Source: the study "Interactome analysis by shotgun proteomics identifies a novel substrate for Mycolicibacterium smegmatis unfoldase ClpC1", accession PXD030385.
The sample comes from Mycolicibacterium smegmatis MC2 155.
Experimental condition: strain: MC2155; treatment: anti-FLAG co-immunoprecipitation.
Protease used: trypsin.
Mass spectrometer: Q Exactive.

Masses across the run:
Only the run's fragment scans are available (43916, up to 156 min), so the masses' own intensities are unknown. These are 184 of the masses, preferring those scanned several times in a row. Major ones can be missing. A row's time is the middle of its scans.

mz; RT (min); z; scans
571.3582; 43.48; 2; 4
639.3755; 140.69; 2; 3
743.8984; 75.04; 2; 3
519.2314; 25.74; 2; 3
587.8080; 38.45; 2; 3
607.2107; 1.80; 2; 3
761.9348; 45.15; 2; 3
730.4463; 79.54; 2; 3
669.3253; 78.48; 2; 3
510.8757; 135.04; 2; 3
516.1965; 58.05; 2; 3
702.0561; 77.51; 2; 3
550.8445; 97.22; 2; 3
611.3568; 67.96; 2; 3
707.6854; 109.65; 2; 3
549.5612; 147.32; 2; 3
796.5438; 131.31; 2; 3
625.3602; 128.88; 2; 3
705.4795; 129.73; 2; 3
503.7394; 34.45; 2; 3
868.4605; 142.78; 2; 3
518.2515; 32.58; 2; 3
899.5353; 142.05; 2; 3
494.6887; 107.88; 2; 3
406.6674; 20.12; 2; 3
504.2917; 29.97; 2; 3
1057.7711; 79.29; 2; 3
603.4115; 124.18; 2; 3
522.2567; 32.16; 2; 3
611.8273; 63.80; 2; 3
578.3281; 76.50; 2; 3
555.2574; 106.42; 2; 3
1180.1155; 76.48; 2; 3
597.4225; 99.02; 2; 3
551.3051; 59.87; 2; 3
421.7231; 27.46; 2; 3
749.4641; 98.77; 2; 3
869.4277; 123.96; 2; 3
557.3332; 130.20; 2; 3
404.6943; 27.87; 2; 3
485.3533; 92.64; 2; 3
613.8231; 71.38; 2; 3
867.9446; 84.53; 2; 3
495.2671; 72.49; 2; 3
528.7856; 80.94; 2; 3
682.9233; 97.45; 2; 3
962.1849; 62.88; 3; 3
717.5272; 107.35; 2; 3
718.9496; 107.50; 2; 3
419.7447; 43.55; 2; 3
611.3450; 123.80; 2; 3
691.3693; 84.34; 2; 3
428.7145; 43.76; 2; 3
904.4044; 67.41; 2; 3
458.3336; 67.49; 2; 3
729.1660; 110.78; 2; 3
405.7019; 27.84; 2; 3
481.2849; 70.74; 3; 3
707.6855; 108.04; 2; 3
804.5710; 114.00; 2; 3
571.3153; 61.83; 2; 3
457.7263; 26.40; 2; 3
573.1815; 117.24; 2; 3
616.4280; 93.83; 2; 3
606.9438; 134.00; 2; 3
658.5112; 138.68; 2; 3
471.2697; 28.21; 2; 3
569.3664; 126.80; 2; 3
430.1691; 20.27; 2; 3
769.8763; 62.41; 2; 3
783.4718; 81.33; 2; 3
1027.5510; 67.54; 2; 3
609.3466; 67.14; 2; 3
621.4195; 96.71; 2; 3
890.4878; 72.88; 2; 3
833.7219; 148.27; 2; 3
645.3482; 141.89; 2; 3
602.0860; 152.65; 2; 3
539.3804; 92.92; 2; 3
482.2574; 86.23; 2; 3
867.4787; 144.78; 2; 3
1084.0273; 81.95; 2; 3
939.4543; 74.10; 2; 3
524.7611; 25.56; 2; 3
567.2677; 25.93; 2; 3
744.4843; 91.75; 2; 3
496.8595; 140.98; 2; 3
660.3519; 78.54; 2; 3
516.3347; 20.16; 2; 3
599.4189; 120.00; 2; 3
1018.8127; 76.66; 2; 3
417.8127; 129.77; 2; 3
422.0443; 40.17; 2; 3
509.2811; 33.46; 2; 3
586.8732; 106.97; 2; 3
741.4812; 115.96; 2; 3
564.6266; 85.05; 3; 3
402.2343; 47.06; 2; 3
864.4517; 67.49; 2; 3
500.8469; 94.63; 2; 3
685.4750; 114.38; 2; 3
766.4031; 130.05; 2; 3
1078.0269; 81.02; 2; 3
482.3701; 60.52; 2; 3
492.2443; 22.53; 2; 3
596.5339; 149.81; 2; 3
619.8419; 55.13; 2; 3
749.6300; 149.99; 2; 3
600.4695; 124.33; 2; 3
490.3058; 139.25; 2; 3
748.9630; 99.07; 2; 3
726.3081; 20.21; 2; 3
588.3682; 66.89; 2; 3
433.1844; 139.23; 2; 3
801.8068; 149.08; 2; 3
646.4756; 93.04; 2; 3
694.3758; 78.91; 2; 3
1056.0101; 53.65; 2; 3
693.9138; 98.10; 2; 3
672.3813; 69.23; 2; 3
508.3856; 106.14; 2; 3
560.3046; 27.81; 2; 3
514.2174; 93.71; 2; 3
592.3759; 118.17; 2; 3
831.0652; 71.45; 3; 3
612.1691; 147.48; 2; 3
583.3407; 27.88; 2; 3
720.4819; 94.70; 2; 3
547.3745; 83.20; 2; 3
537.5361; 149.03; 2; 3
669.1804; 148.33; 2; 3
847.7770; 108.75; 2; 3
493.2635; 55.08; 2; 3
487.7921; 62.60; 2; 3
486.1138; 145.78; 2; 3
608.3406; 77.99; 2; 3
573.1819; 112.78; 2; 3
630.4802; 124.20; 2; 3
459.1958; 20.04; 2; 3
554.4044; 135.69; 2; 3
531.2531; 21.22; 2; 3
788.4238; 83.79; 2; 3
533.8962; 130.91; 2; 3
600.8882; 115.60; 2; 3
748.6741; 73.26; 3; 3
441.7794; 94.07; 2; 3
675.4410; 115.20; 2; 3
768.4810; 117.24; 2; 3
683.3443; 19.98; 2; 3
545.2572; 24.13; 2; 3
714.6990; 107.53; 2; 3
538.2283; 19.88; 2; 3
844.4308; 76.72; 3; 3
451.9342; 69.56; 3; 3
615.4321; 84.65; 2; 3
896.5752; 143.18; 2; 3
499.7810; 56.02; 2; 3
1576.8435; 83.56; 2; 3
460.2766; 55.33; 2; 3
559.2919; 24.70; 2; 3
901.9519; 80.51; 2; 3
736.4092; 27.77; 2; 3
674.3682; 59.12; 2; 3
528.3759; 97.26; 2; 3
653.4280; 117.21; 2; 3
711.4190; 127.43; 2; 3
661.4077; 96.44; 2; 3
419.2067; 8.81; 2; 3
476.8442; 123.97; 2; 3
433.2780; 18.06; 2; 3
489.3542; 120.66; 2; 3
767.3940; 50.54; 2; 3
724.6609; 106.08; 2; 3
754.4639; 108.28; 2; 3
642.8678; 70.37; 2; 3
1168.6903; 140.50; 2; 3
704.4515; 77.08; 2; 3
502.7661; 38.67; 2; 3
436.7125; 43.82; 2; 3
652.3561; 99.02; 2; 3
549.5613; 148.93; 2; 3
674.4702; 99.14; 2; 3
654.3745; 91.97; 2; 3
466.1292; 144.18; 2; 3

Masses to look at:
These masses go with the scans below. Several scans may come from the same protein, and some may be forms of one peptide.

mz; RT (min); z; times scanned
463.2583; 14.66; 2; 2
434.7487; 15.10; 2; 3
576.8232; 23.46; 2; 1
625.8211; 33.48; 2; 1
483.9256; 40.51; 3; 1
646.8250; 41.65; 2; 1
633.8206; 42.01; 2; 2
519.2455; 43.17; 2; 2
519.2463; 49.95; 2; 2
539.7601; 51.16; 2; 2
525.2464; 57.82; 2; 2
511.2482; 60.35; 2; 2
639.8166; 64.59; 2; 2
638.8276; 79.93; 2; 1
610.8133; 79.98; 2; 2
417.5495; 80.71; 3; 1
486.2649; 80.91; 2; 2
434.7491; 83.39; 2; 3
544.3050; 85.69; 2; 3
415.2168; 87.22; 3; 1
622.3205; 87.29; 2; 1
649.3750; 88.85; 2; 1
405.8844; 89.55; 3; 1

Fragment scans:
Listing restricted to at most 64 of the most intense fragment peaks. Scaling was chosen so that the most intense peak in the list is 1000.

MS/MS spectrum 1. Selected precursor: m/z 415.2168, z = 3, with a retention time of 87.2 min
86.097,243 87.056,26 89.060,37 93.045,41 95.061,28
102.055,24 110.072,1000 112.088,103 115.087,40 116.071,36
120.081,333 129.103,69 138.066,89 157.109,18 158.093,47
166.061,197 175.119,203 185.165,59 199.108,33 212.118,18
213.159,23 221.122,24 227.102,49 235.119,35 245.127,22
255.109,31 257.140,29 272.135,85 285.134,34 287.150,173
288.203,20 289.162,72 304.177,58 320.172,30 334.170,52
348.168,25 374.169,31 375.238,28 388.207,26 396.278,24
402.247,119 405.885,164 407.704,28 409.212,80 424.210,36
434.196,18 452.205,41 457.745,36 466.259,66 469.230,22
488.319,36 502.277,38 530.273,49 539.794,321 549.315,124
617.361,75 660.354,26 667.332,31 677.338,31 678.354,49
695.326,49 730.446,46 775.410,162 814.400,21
Marked peaks: 86.097 L/I immonium; 87.056 N immonium; 102.055 E immonium; 110.072 H immonium; 112.088 R-NH3 immonium; 120.081 F immonium; 138.066 a1+; 157.109 y1-H2O+; 158.093 y1-NH3+; 166.061 b1+; 175.119 y1+; 199.108 int. PE-CO; 227.102 int. PE; 235.119 b3++; 272.135 y2-NH3+; 285.134 a2+; 289.162 y2+; 304.177 int. FR; 348.168 b5++; 374.169 int. PEF; 388.207 y6++; 402.247 y3+; 409.212 p-H2O+++; 452.205 b3-NH3+; 457.745 y7-NH3++; 466.259 y7++; 469.230 b3+; 530.273 int. FRPE; 539.794 y8++; 549.315 y4+; 660.354 y5-H2O+; 667.332 a5+; 678.354 y5+; 695.326 b5+; 775.410 y6+
First choice: [+27.9949]-HFRPEFLNR, high, 90%

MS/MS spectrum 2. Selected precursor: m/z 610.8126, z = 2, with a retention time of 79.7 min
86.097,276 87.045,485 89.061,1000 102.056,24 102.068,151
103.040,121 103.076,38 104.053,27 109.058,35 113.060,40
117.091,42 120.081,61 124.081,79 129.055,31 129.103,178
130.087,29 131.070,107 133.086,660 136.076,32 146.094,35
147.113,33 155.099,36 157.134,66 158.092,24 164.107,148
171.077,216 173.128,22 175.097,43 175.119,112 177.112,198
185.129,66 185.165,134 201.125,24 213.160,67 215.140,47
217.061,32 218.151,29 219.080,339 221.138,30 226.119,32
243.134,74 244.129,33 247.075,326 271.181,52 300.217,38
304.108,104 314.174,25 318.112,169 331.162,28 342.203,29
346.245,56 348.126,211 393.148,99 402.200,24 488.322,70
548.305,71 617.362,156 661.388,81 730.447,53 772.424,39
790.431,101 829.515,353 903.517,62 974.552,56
Marked peaks: 86.097 L/I immonium; 102.056 E immonium; 104.053 M immonium; 129.103 y1-H2O+; 130.087 y1-NH3+; 147.113 y1+; 201.125 y2-NH3+; 218.151 y2+; 219.080 a2+; 247.075 b2+; 318.112 b3+; 331.162 int. SDK; 346.245 y3+; 402.200 int. SDKA; 548.305 y5+; 661.388 y6+; 772.424 y7-H2O+; 790.431 y7+; 903.517 y8+; 974.552 y9+
First choice: DMALELSDKAK, very high, 99%

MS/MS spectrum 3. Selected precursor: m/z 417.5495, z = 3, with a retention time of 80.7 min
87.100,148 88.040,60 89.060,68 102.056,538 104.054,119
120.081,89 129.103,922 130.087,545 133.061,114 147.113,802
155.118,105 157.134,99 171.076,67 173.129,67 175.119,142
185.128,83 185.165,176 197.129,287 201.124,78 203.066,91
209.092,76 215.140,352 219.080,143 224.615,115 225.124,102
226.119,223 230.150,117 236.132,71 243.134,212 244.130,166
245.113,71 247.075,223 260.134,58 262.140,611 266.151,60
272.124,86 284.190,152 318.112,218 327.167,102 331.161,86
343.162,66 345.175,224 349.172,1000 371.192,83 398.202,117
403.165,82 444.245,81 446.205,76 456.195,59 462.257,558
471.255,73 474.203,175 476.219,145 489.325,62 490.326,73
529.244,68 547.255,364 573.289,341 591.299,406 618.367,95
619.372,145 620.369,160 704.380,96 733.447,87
Marked peaks: 88.040 D immonium; 102.056 E immonium; 104.054 M immonium; 129.103 y1-H2O+; 130.087 y1-NH3+; 147.113 y1+; 157.134 int. AL-CO; 173.129 int. LS-CO; 185.128 int. AL; 201.124 int. LS; 203.066 int. SD; 215.140 int. LE-CO; 219.080 int. DM-CO; 225.124 int. LE-H2O; 230.150 b2+; 243.134 int. LE; 244.130 y2-H2O+; 245.113 y2-NH3+; 247.075 int. DM; 262.140 y2+; 318.112 int. DMA; 327.167 b3-H2O+; 331.161 y3-H2O+; 345.175 b3+; 349.172 y3+; 444.245 y4-H2O+; 446.205 int. KDMA; 462.257 y4+; 476.219 b4+; 529.244 b5-H2O+; 547.255 b5+; 573.289 y5-H2O+; 591.299 y5+; 704.380 y6+
First choice: TKDMALELSDK, very high, 99%

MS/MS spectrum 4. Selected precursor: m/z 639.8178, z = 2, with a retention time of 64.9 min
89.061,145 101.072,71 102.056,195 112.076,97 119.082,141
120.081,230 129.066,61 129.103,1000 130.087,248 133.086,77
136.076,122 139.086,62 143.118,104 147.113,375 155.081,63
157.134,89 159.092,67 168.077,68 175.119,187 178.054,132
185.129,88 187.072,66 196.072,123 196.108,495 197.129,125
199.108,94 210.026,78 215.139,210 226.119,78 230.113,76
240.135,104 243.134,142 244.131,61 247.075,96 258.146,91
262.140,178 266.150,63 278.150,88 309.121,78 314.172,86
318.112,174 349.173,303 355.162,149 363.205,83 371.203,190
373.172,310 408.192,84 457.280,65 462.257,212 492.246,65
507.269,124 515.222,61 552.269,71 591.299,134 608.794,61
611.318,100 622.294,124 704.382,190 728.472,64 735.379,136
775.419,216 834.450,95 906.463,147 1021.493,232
Against scan 3, this peptide measures about 27.99 Da heavier. The peaks in common include that scan's y1+, y2+, y3+, y4+, y5+ and y6+. Moved by the same mass: that scan's b2+ to 258.146, b3+ to 373.172.
Marked peaks: 102.056 a1+; 129.103 y1-H2O+; 130.087 y1-NH3+; 147.113 y1+; 240.135 b2-H2O+; 244.131 y2-H2O+; 258.146 b2+; 262.140 y2+; 314.172 int. ALE; 318.112 int. DMA; 349.173 y3+; 355.162 b3-H2O+; 373.172 b3+; 462.257 y4+; 591.299 y5+; 704.382 y6+; 775.419 y7+; 906.463 y8+; 1021.493 y9+
First choice: [+27.9949]-TKDMALELSDK, high, 90%

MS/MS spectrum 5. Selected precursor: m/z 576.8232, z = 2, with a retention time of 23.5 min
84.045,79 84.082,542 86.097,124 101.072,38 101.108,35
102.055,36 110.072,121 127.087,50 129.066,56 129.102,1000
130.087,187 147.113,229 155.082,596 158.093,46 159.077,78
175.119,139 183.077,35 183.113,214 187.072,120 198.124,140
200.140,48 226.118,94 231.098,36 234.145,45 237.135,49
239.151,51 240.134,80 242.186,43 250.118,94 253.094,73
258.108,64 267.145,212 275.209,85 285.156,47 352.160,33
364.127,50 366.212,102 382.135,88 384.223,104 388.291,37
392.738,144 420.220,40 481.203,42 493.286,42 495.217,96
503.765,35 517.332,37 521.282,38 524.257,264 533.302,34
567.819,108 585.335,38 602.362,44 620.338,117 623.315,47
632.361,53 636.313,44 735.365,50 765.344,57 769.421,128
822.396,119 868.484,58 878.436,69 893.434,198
Marked peaks: 84.045 E-H2O immonium; 84.082 K-NH3 immonium; 86.097 L/I immonium; 101.072 Q immonium; 101.108 K immonium; 102.055 E immonium; 110.072 H immonium; 129.066 a1+; 129.102 y1-H2O+; 130.087 y1-NH3+; 147.113 y1+; 267.145 b2-H2O+; 275.209 y2+; 285.156 b2+; 352.160 int. VHD; 364.127 int. HDE-H2O; 366.212 b3-H2O+; 382.135 int. HDE; 384.223 b3+; 388.291 y3+; 481.203 int. VHDE; 493.286 a4+; 495.217 int. HDEL; 503.765 b8++; 517.332 y4+; 521.282 b4+; 567.819 p-H2O++; 632.361 y5+; 636.313 b5+; 765.344 b6+; 769.421 y6+; 868.484 y7+; 878.436 b7+
First choice: [+27.9949]-QKVHDELKK, high, 90%

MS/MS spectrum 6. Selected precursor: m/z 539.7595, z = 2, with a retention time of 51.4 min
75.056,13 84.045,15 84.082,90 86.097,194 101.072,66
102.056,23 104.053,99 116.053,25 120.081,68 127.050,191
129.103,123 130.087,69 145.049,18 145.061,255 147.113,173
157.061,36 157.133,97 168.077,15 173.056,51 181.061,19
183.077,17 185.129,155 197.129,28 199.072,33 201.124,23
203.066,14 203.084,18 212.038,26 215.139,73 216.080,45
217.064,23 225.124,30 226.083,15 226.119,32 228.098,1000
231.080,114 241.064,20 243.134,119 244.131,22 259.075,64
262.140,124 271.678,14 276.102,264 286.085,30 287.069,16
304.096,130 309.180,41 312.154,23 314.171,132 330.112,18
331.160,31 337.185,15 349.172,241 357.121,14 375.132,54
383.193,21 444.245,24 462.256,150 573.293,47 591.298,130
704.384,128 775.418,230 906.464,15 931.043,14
Relative to scan 3, the neutral mass is about 172.12 Da lighter. Recurring here: scan 3's y1+, y2+, y3+, y4+, y5+ and y6+. Moved by the same mass: that scan's b3+ to 173.056 (b1+ here), b4+ to 304.096 (b2+ here), b5+ to 375.132 (b3+ here).
Marked peaks: 84.045 E-H2O immonium; 84.082 K-NH3 immonium; 86.097 L/I immonium; 102.056 E immonium; 104.053 M immonium; 129.103 y1-H2O+; 130.087 y1-NH3+; 145.061 a1+; 147.113 y1+; 157.133 int. AL-CO; 173.056 b1+; 185.129 int. AL; 201.124 int. LS; 203.066 int. SD; 203.084 int. MA; 215.139 int. LE-CO; 225.124 int. LE-H2O; 243.134 int. LE; 244.131 y2-H2O+; 262.140 y2+; 276.102 a2+; 286.085 b2-H2O+; 304.096 b2+; 314.171 int. ALE; 331.160 y3-H2O+; 349.172 y3+; 357.121 b3-H2O+; 375.132 b3+; 444.245 y4-H2O+; 462.256 y4+; 573.293 y5-H2O+; 591.298 y5+; 704.384 y6+; 775.418 y7+; 906.464 y8+
First choice: [+57.0215]-DMALELSDK, high, 85%

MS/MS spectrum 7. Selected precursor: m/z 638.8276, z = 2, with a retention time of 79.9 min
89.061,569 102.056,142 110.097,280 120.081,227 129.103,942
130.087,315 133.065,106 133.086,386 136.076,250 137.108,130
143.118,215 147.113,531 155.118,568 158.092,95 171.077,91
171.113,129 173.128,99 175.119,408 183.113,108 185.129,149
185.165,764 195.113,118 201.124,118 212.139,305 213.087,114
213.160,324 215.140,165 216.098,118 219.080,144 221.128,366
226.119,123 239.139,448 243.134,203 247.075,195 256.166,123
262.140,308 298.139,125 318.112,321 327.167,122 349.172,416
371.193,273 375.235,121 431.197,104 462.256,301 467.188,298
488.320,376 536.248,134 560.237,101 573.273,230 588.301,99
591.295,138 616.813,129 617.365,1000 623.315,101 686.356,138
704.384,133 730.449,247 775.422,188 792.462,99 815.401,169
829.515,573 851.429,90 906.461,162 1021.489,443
Relative to scan 3, the neutral mass is about 26.01 Da heavier. Recurring here: that scan's y1+, y2+, y3+, y4+, y5+ and y6+. Shifted by that mass: that scan's b2+ to 256.166, b3+ to 371.193, b5+ to 573.273.
Marked peaks: 102.056 E immonium; 129.103 y1-H2O+; 130.087 y1-NH3+; 147.113 y1+; 239.139 b2-NH3+; 256.166 b2+; 262.140 y2+; 318.112 int. DMA; 349.172 y3+; 371.193 b3+; 431.197 int. DMAL; 462.256 y4+; 573.273 b5+; 591.295 y5+; 686.356 b6+; 704.384 y6+; 775.422 y7+; 815.401 b7+; 906.461 y8+; 1021.489 y9+
First choice: [+26.0157]-TKDMALELSDK, moderate, 80%

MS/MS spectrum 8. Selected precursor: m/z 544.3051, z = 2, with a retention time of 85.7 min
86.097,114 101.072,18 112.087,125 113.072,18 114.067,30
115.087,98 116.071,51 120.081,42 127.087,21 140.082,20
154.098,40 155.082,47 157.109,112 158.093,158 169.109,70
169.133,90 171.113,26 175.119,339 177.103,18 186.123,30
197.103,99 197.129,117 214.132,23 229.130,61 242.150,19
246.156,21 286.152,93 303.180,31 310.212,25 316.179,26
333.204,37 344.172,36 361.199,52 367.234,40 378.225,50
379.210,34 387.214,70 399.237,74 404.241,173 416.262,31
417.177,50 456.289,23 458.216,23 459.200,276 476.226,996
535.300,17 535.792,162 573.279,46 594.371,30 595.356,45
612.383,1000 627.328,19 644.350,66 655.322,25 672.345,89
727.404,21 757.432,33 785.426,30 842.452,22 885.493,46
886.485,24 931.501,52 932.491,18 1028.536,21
Marked peaks: 86.097 L/I immonium; 112.087 R-NH3 immonium; 120.081 F immonium; 157.109 y1-H2O+; 158.093 y1-NH3+; 169.133 int. PV-CO; 171.113 int. LG; 175.119 y1+; 197.103 b2-NH3+; 197.129 int. PV; 214.132 b2+; 229.130 y2-NH3+; 242.150 int. LGA; 246.156 y2+; 286.152 y3-NH3+; 303.180 y3+; 310.212 int. PVL; 333.204 a3+; 344.172 b3-NH3+; 361.199 b3+; 367.234 int. PVLG; 399.237 y4-NH3+; 416.262 y4+; 417.177 int. GFDP; 458.216 b4-H2O+; 459.200 b4-NH3+; 476.226 b4+; 535.300 p-H2O++; 535.792 p-NH3++; 573.279 b5+; 595.356 y6-NH3+; 612.383 y6+; 644.350 a6+; 655.322 b6-NH3+; 672.345 b6+; 727.404 y7+; 757.432 a7+; 785.426 b7+; 842.452 b8+; 931.501 y9+
First choice: RGFDPVLGAR, very high, 99%

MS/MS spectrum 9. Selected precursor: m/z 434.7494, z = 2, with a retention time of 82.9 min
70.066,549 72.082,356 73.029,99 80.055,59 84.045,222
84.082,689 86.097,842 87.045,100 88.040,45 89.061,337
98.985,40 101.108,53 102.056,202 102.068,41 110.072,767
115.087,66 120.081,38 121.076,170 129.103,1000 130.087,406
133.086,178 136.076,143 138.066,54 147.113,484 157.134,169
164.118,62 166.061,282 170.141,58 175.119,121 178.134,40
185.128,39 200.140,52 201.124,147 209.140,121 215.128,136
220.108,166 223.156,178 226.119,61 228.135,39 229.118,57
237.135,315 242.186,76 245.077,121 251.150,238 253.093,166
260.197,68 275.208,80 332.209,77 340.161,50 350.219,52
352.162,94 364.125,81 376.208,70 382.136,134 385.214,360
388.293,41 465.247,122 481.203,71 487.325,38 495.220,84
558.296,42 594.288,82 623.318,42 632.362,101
Relative to scan 5, this peptide measures about 284.15 Da lighter. Recurring here: scan 5's y1+, y2+, y3+ and y5+. Moved by the same mass: that scan's b4+ to 237.135 (b2+ here), b5+ to 352.162 (b3+ here), b6+ to 481.203 (b4+ here), b7+ to 594.288 (b5+ here).
Marked peaks: 72.082 V immonium; 84.045 E-H2O immonium; 84.082 K-NH3 immonium; 86.097 L/I immonium; 88.040 D immonium; 101.108 K immonium; 102.056 E immonium; 110.072 H immonium; 129.103 y1-H2O+; 130.087 y1-NH3+; 147.113 y1+; 209.140 a2+; 237.135 b2+; 275.208 y2+; 352.162 b3+; 364.125 int. HDE-H2O; 376.208 y6-H2O++; 382.136 int. HDE; 385.214 y6++; 388.293 y3+; 481.203 b4+; 495.220 int. HDEL; 594.288 b5+; 632.362 y5+
First choice: VHDELKK, very high, 99%

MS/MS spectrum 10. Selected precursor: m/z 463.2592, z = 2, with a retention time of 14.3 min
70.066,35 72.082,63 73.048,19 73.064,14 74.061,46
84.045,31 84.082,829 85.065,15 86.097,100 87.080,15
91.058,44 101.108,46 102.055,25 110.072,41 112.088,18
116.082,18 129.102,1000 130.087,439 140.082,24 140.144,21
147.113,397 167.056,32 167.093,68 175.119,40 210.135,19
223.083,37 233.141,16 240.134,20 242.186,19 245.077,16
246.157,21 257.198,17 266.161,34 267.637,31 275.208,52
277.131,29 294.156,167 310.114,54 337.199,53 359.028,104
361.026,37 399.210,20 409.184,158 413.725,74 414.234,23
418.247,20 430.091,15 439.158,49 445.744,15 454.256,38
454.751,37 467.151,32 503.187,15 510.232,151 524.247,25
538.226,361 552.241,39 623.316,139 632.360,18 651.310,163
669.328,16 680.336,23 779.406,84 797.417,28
Marked peaks: 72.082 V immonium; 84.045 E-H2O immonium; 84.082 K-NH3 immonium; 86.097 L/I immonium; 101.108 K immonium; 102.055 E immonium; 110.072 H immonium; 129.102 a1+; 130.087 y1-NH3+; 147.113 y1+; 242.186 int. LK; 245.077 int. DE; 257.198 y2-H2O+; 266.161 a2+; 275.208 y2+; 294.156 b2+; 409.184 b3+; 454.256 p-H2O++; 454.751 p-NH3++; 510.232 a4+; 538.226 b4+; 623.316 a5+; 632.360 y5+; 651.310 b5+; 779.406 b6+
First choice: [+57.0215]-VHDELKK, very low, 30%; VH[+57.0215]DELKK, very low, 20%
The peaks do not settle the modification site.

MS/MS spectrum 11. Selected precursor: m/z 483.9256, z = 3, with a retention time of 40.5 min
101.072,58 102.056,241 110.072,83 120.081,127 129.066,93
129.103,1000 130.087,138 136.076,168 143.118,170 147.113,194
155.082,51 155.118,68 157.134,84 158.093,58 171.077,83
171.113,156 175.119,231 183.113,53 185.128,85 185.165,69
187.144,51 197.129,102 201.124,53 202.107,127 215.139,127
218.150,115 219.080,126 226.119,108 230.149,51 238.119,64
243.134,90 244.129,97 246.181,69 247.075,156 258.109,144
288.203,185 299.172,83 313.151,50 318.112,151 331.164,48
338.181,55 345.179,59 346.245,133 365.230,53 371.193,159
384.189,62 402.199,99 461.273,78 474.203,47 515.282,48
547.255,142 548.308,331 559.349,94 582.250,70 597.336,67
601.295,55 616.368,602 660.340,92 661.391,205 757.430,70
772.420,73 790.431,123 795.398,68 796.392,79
Compared with scan 3, the neutral mass is about 199.13 Da heavier. Recurring here: scan 3's b2+, b3+, b5+ and y1+. Shifted by that mass: that scan's y2+ to 461.273 (y4+ here), y3+ to 548.308 (y5+ here), y4+ to 661.391 (y6+ here), y5+ to 790.431 (y7+ here).
Marked peaks: 102.056 E immonium; 129.103 y1-H2O+; 130.087 y1-NH3+; 147.113 y1+; 201.124 y2-NH3+; 218.150 y2+; 230.149 b2+; 313.151 int. SDK-H2O; 318.112 int. DMA; 331.164 int. SDK; 345.179 b3+; 346.245 y3+; 402.199 int. SDKA; 461.273 y4+; 547.255 b5+; 548.308 y5+; 660.340 b6+; 661.391 y6+; 772.420 y7-H2O+; 790.431 y7+
First choice: TKDMALELSDKAK, very high, 99%

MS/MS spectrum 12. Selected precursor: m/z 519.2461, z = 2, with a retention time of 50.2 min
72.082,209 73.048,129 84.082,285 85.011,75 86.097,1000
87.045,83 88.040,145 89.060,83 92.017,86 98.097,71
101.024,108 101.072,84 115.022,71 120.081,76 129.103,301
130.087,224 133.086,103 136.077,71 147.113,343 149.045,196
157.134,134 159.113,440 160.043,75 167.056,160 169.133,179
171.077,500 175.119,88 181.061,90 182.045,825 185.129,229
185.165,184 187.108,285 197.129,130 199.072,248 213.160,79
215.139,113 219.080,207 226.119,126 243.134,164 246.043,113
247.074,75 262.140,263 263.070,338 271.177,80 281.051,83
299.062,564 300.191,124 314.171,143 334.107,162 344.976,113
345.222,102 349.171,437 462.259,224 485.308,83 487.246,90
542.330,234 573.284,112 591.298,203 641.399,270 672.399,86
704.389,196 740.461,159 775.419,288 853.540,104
Against scan 6, the neutral mass is about 41.03 Da lighter. The peaks in common include scan 6's y1+, y2+, y3+, y4+, y5+, y6+ and y7+. Shifted by that mass: that scan's b2+ to 263.070, b3+ to 334.107.
Marked peaks: 84.082 K-NH3 immonium; 86.097 L/I immonium; 88.040 a1+; 129.103 y1-H2O+; 130.087 y1-NH3+; 147.113 y1+; 199.072 b2-CH4SO+; 262.140 y2+; 263.070 b2+; 314.171 int. ALE; 334.107 b3+; 349.171 y3+; 462.259 y4+; 487.246 p-CH4SO++; 573.284 y5-H2O+; 591.298 y5+; 704.389 y6+; 775.419 y7+
First choice: DM[+15.9949]ALELSDK, very high, 99%

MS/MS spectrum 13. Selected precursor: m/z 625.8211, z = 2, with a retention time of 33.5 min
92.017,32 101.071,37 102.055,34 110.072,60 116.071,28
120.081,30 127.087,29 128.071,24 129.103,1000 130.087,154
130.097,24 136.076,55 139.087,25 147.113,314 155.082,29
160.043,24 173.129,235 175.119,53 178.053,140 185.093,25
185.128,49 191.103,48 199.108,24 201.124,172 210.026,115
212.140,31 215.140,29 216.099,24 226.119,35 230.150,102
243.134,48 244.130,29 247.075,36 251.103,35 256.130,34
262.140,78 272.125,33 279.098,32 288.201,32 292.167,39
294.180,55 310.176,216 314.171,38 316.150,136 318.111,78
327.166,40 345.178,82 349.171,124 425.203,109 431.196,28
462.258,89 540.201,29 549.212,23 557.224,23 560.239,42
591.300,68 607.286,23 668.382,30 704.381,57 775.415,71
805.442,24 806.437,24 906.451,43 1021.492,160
Same neutral mass as scan 3, in a different charge state, but 47 min earlier. The peaks in common include scan 3's b2+, b3+, y1+, y2+, y3+, y4+, y5+ and y6+.
Marked peaks: 102.055 E immonium; 129.103 y1-H2O+; 130.087 y1-NH3+; 147.113 y1+; 212.140 b2-H2O+; 230.150 b2+; 244.130 y2-H2O+; 262.140 y2+; 314.171 int. ALE; 316.150 int. LSD; 318.111 int. DMA; 327.166 b3-H2O+; 345.178 b3+; 349.171 y3+; 431.196 int. DMAL; 462.258 y4+; 591.300 y5+; 704.381 y6+; 775.415 y7+; 906.451 y8+; 1021.492 y9+
First choice: TKDMALELSDK, very high, 99%

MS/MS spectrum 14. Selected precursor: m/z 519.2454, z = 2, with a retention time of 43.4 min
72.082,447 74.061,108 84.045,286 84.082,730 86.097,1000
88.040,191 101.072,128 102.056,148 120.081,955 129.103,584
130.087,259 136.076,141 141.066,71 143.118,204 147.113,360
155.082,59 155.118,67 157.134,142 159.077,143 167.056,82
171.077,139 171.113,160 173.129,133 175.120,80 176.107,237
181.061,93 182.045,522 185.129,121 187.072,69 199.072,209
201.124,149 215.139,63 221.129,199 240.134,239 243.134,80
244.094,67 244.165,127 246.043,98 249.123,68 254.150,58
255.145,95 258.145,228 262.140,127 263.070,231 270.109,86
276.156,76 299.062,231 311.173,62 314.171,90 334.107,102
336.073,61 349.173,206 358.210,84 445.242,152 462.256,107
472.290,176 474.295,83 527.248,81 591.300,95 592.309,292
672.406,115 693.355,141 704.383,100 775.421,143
The same precursor as scan 12, but 7 min earlier. The peaks in common include that scan's b3+, y1+, y2+, y3+, y4+, y5+, y6+ and y7+.
Marked peaks: 84.045 E-H2O immonium; 84.082 K-NH3 immonium; 86.097 L/I immonium; 88.040 a1+; 102.056 E immonium; 129.103 y1-H2O+; 130.087 y1-NH3+; 147.113 y1+; 199.072 b2-CH4SO+; 262.140 y2+; 263.070 b2+; 270.109 b3-CH4SO+; 314.171 int. ALE; 334.107 b3+; 349.173 y3+; 462.256 y4+; 591.300 y5+; 704.383 y6+; 775.421 y7+
First choice: DM[+15.9949]ALELSDK, very high, 99%

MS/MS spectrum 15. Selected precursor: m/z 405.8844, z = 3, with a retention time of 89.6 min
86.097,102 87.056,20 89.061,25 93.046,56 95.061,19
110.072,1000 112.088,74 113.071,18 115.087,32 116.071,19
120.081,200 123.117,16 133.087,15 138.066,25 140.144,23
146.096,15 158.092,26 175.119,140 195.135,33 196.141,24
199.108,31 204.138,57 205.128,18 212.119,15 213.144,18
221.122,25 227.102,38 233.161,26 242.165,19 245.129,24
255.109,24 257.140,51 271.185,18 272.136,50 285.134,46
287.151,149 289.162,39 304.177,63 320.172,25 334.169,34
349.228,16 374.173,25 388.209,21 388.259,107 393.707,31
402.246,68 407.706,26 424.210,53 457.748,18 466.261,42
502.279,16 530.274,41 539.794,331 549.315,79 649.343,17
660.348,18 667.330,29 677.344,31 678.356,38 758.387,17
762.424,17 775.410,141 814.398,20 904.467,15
Against scan 1, this peptide measures about 28.00 Da lighter. Shared peaks include scan 1's y2+, y3+, y4+, y5+, y6+, y6++, y7++ and y8++. Shifted by that mass, divided by the ion's charge: that scan's b3++ to 221.122, b5+ to 667.330, b5++ to 334.169.
Marked peaks: 86.097 L/I immonium; 87.056 N immonium; 110.072 H immonium; 112.088 R-NH3 immonium; 120.081 F immonium; 158.092 y1-NH3+; 175.119 y1+; 199.108 int. PE-CO; 212.119 b3-H2O++; 221.122 b3++; 227.102 int. PE; 257.140 a2+; 272.136 y2-NH3+; 285.134 b2+; 289.162 y2+; 304.177 int. FR; 334.169 b5++; 374.173 int. PEF; 388.209 y6++; 402.246 y3+; 407.706 b6++; 424.210 b3-NH3+; 457.748 y7-NH3++; 466.261 y7++; 530.274 int. FRPE; 539.794 y8++; 549.315 y4+; 660.348 y5-H2O+; 667.330 b5+; 678.356 y5+; 758.387 y6-NH3+; 775.410 y6+; 814.398 b6+
First choice: HFRPEFLNR, very high, 99%

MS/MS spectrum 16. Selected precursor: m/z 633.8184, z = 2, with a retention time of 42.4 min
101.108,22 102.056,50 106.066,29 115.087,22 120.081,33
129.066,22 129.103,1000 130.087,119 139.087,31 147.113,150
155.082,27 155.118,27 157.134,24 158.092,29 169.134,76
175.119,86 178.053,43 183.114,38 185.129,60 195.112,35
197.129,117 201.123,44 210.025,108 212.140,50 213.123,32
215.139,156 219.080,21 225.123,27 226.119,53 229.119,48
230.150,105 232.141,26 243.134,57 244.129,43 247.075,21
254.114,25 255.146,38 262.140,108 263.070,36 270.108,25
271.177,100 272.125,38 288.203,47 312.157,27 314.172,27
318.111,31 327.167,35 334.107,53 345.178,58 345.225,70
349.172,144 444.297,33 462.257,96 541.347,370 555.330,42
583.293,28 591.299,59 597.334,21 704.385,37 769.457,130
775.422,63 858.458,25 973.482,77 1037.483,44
Relative to scan 13, this peptide measures about 15.99 Da heavier. Shared peaks include scan 13's b3+, y1+, y2+, y3+, y4+, y5+, y6+ and y7+. Shifted by that mass: that scan's y9+ to 1037.483.
Marked peaks: 101.108 K immonium; 102.056 E immonium; 129.103 y1-H2O+; 130.087 y1-NH3+; 147.113 y1+; 212.140 b2-H2O+; 213.123 b2-NH3+; 230.150 b2+; 244.129 y2-H2O+; 262.140 y2+; 314.172 int. ALE; 327.167 b3-H2O+; 334.107 int. DM[+15.9949]A; 345.178 b3+; 349.172 y3+; 462.257 y4+; 583.293 y10++; 591.299 y5+; 704.385 y6+; 775.422 y7+; 858.458 y8-CH4SO+; 973.482 y9-CH4SO+; 1037.483 y9+
First choice: TKDM[+15.9949]ALELSDK, very high, 99%

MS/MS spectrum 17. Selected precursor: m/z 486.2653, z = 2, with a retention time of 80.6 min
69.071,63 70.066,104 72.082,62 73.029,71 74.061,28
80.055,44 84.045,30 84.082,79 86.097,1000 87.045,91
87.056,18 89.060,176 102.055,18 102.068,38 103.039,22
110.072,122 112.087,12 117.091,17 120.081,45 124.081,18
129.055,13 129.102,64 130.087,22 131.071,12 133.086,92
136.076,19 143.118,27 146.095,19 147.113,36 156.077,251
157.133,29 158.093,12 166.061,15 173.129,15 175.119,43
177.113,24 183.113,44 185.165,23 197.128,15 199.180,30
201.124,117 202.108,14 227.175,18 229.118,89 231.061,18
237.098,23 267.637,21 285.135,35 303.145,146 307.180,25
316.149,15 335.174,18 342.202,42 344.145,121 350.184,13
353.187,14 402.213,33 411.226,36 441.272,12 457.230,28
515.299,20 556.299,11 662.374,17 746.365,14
Marked peaks: 72.082 V immonium; 86.097 L/I immonium; 110.072 H immonium; 120.081 F immonium; 156.077 y1+; 199.180 int. II-CO; 201.124 a2+; 227.175 int. II; 229.118 b2+; 231.061 int. DD; 285.135 y2-H2O+; 303.145 y2+; 316.149 a3+; 342.202 int. DII; 344.145 b3+; 402.213 y3+; 441.272 int. DIIV; 457.230 b4+; 515.299 y4+
First choice: IDDIIVFH, very high, 99%

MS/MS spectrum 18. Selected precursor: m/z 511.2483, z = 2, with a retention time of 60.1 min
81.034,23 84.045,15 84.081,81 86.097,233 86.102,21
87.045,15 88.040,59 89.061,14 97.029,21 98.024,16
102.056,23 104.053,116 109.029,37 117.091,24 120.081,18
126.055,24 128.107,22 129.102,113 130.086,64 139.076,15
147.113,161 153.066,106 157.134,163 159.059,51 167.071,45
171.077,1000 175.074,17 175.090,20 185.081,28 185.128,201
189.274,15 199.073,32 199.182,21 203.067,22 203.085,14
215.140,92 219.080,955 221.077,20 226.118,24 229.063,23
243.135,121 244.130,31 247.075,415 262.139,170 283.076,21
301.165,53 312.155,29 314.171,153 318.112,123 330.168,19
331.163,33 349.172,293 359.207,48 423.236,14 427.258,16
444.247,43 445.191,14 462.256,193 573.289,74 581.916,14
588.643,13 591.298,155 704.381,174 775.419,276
Against scan 14, the neutral mass is about 15.99 Da lighter. Recurring here: that scan's y1+, y2+, y3+, y4+, y5+, y6+ and y7+. Shifted by that mass: that scan's b2+ to 247.075, b3+ to 318.112.
Marked peaks: 84.045 E-H2O immonium; 84.081 K-NH3 immonium; 86.097 L/I immonium; 88.040 a1+; 102.056 E immonium; 104.053 M immonium; 129.102 y1-H2O+; 130.086 y1-NH3+; 147.113 y1+; 157.134 int. AL-CO; 175.090 int. MA-CO; 185.128 int. AL; 203.067 int. SD; 203.085 int. MA; 215.140 int. LE-CO; 219.080 a2+; 229.063 b2-H2O+; 243.135 int. LE; 244.130 y2-H2O+; 247.075 b2+; 262.139 y2+; 312.155 int. ELS-H2O; 314.171 int. ALE; 318.112 b3+; 330.168 int. ELS; 331.163 y3-H2O+; 349.172 y3+; 427.258 int. ALEL; 444.247 y4-H2O+; 445.191 int. ELSD; 462.256 y4+; 573.289 y5-H2O+; 591.298 y5+; 704.381 y6+; 775.419 y7+
First choice: DMALELSDK, very high, 99%

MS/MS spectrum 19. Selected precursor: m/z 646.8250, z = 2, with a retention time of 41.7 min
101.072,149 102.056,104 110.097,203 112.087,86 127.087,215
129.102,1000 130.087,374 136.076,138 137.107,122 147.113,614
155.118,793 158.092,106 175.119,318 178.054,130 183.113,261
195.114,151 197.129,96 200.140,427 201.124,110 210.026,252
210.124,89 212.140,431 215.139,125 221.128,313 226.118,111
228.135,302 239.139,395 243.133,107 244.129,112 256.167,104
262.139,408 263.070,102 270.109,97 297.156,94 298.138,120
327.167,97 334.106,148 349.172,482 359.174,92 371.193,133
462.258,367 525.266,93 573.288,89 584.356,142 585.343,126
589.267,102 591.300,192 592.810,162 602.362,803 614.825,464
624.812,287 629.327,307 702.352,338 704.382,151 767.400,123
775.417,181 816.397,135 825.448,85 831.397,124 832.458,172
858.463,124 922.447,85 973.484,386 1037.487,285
Compared with scan 16, the neutral mass is about 26.01 Da heavier. Shared peaks include scan 16's y1+, y2+, y3+, y4+, y5+, y6+, y7+ and y9+. Moved by the same mass: that scan's b2+ to 256.167, b3+ to 371.193.
Marked peaks: 102.056 E immonium; 129.102 y1-H2O+; 130.087 y1-NH3+; 147.113 y1+; 239.139 b2-NH3+; 244.129 y2-H2O+; 256.167 b2+; 262.139 y2+; 334.106 int. DM[+15.9949]A; 349.172 y3+; 371.193 b3+; 462.258 y4+; 525.266 b5-CH4SO+; 573.288 y5-H2O+; 589.267 b5+; 591.300 y5+; 614.825 p-CH4SO++; 702.352 b6+; 704.382 y6+; 767.400 b7-CH4SO+; 775.417 y7+; 831.397 b7+; 858.463 y8-CH4SO+; 922.447 y8+; 973.484 y9-CH4SO+; 1037.487 y9+
First choice: [+26.0157]-TKDM[+15.9949]ALELSDK, high, 90%

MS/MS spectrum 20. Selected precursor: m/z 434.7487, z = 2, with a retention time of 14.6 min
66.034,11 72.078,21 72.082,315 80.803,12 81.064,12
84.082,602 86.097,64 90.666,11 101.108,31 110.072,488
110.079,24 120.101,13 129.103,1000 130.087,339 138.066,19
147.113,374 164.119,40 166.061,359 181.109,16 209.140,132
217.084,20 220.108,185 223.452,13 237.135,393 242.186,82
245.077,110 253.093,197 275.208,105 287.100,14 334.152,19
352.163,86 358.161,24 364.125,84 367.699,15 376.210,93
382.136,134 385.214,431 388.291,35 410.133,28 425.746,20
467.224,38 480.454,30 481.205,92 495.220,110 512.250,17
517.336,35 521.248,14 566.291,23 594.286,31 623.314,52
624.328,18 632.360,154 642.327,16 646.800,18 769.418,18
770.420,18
Same precursor as scan 9, but 68 min earlier. Shared peaks include that scan's b3+, b4+, b5+, y1+, y2+, y3+, y5+ and y6++.
Marked peaks: 72.082 V immonium; 84.082 K-NH3 immonium; 86.097 L/I immonium; 101.108 K immonium; 110.072 H immonium; 129.103 y1-H2O+; 130.087 y1-NH3+; 147.113 y1+; 209.140 a2+; 217.084 int. DE-CO; 237.135 b2+; 242.186 int. LK; 245.077 int. DE; 253.093 int. HD; 275.208 y2+; 334.152 b3-H2O+; 352.163 b3+; 358.161 int. DEL; 364.125 int. HDE-H2O; 376.210 y6-H2O++; 382.136 int. HDE; 385.214 y6++; 388.291 y3+; 425.746 p-H2O++; 481.205 b4+; 495.220 int. HDEL; 517.336 y4+; 566.291 a5+; 594.286 b5+; 632.360 y5+; 769.418 y6+
First choice: VHDELKK, very high, 99%

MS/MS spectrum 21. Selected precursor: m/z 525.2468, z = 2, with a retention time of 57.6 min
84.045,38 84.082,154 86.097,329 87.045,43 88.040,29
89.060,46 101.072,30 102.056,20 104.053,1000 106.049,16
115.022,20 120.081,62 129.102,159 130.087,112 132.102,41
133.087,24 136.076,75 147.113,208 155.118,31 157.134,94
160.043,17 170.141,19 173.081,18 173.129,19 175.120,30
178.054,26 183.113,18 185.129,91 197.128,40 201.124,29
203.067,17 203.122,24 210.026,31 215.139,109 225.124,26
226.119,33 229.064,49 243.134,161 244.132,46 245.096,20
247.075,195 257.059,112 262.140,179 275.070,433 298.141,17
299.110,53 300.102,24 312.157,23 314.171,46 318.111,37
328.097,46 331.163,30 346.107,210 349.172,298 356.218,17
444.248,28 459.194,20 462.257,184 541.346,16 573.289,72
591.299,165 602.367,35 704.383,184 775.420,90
Relative to scan 18, the neutral mass is about 28.00 Da heavier. Recurring here: scan 18's y1+, y2+, y3+, y4+, y5+, y6+ and y7+. Shifted by that mass: scan 18's b2+ to 275.070, b3+ to 346.107.
Marked peaks: 84.045 E-H2O immonium; 84.082 K-NH3 immonium; 86.097 L/I immonium; 88.040 D immonium; 102.056 E immonium; 104.053 M immonium; 129.102 y1-H2O+; 130.087 y1-NH3+; 147.113 y1+; 157.134 int. AL-CO; 173.129 int. LS-CO; 183.113 int. LS-H2O; 185.129 int. AL; 201.124 int. LS; 203.067 int. SD; 215.139 int. LE-CO; 225.124 int. LE-H2O; 243.134 int. LE; 244.132 y2-H2O+; 247.075 a2+; 257.059 b2-H2O+; 262.140 y2+; 275.070 b2+; 314.171 int. ALE; 318.111 a3+; 328.097 b3-H2O+; 331.163 y3-H2O+; 346.107 b3+; 349.172 y3+; 356.218 int. LEL; 444.248 y4-H2O+; 459.194 b4+; 462.257 y4+; 573.289 y5-H2O+; 591.299 y5+; 704.383 y6+; 775.420 y7+
First choice: [+27.9949]-DMALELSDK, moderate, 80%

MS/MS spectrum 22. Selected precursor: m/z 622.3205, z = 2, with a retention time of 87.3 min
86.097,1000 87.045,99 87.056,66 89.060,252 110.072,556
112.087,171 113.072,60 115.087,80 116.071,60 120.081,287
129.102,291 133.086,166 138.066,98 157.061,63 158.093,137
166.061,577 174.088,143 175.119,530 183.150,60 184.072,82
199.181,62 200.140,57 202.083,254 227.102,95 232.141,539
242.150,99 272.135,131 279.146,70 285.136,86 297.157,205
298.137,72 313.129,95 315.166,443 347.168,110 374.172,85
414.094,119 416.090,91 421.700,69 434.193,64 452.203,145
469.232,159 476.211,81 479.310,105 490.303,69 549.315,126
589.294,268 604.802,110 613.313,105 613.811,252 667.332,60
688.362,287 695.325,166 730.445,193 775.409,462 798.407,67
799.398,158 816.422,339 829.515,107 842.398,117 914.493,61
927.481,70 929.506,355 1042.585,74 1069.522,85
Same neutral mass as scan 1, in a different charge state and at about the same time. Shared peaks include that scan's b1+, b3+, b5+, y1+, y4+ and y6+.
Marked peaks: 86.097 L/I immonium; 87.056 N immonium; 110.072 H immonium; 112.087 R-NH3 immonium; 120.081 F immonium; 138.066 a1+; 158.093 y1-NH3+; 166.061 b1+; 175.119 y1+; 227.102 int. PE; 272.135 y2-NH3+; 285.136 a2+; 313.129 b2+; 374.172 int. PEF; 421.700 b6++; 452.203 b3-NH3+; 469.232 b3+; 549.315 y4+; 613.313 p-H2O++; 613.811 p-NH3++; 667.332 a5+; 695.325 b5+; 775.409 y6+; 842.398 b6+; 914.493 y7-NH3+; 1069.522 b8+
First choice: [+27.9949]-HFRPEFLNR, high, 85%

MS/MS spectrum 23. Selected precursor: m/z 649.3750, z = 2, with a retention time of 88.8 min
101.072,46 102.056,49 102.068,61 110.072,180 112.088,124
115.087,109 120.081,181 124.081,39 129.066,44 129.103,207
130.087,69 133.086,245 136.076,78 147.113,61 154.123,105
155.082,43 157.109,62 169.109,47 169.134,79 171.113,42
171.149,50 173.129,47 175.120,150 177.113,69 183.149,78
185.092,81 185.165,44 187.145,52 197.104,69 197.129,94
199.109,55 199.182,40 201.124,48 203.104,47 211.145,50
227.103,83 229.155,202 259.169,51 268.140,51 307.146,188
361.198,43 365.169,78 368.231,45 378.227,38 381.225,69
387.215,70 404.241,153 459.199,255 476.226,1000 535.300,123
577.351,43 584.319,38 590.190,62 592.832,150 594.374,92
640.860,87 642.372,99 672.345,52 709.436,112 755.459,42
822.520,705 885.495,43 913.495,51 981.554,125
Relative to scan 8, this peptide measures about 210.14 Da heavier. Recurring here: scan 8's b3+, b4+ and b6+. Shifted by that mass: that scan's y6+ to 822.520 (y8+ here).
Marked peaks: 101.072 int. GA-CO; 112.088 R-NH3 immonium; 120.081 F immonium; 129.066 int. GA; 169.134 int. PV-CO; 171.113 int. LG; 197.104 b2-NH3+; 197.129 int. PV; 211.145 y2-H2O+; 229.155 y2+; 361.198 b3+; 368.231 y3-NH3+; 459.199 b4-NH3+; 476.226 b4+; 535.300 b10++; 594.374 int. PVLGAR; 640.860 p-NH3++; 672.345 b6+; 822.520 y8+; 885.495 a9+; 913.495 b9+
First choice: RGFDPVLGARPL, moderate, 80%

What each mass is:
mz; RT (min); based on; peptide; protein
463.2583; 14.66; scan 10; [+57.0215]-VHDELKK (only a guess); clpC1, if the peptide is right
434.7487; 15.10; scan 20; VHDELKK; clpC1
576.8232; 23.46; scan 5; [+27.9949]-QKVHDELKK; clpC1
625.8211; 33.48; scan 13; TKDMALELSDK; clpC1
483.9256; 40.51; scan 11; TKDMALELSDKAK; clpC1
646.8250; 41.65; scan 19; [+26.0157]-TKDM[+15.9949]ALELSDK; clpC1
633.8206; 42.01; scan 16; TKDM[+15.9949]ALELSDK; clpC1
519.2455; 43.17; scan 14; DM[+15.9949]ALELSDK; clpC1
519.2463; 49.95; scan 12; DM[+15.9949]ALELSDK; clpC1
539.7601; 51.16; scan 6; [+57.0215]-DMALELSDK; clpC1
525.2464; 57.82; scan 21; [+27.9949]-DMALELSDK (uncertain); clpC1, if the peptide is right
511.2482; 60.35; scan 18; DMALELSDK; clpC1
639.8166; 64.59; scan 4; [+27.9949]-TKDMALELSDK; clpC1
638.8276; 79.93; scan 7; [+26.0157]-TKDMALELSDK (uncertain); clpC1, if the peptide is right
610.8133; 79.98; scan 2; DMALELSDKAK; clpC1
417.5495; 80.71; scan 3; TKDMALELSDK; clpC1
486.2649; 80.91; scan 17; IDDIIVFH; clpC1
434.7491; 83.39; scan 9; VHDELKK; clpC1
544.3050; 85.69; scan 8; RGFDPVLGAR; clpC1
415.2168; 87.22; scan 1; [+27.9949]-HFRPEFLNR; clpC1
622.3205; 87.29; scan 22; [+27.9949]-HFRPEFLNR; clpC1
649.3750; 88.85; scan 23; RGFDPVLGARPL (uncertain); clpC1, if the peptide is right
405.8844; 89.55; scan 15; HFRPEFLNR; clpC1

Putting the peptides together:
- Scans 1, 2, 3, 4, 5, 6, 8, 9, 11, 12, 13, 14, 15, 16, 17, 18, 19, 20 and 22: 9 peptides of ATP-dependent Clp protease ATP-binding subunit ClpC1 (clpC1, A0R574). These scans cover residues 695-720, 744-756 and 762-771 of its 848 residues. Scans 7, 10, 21 and 23 may belong here too.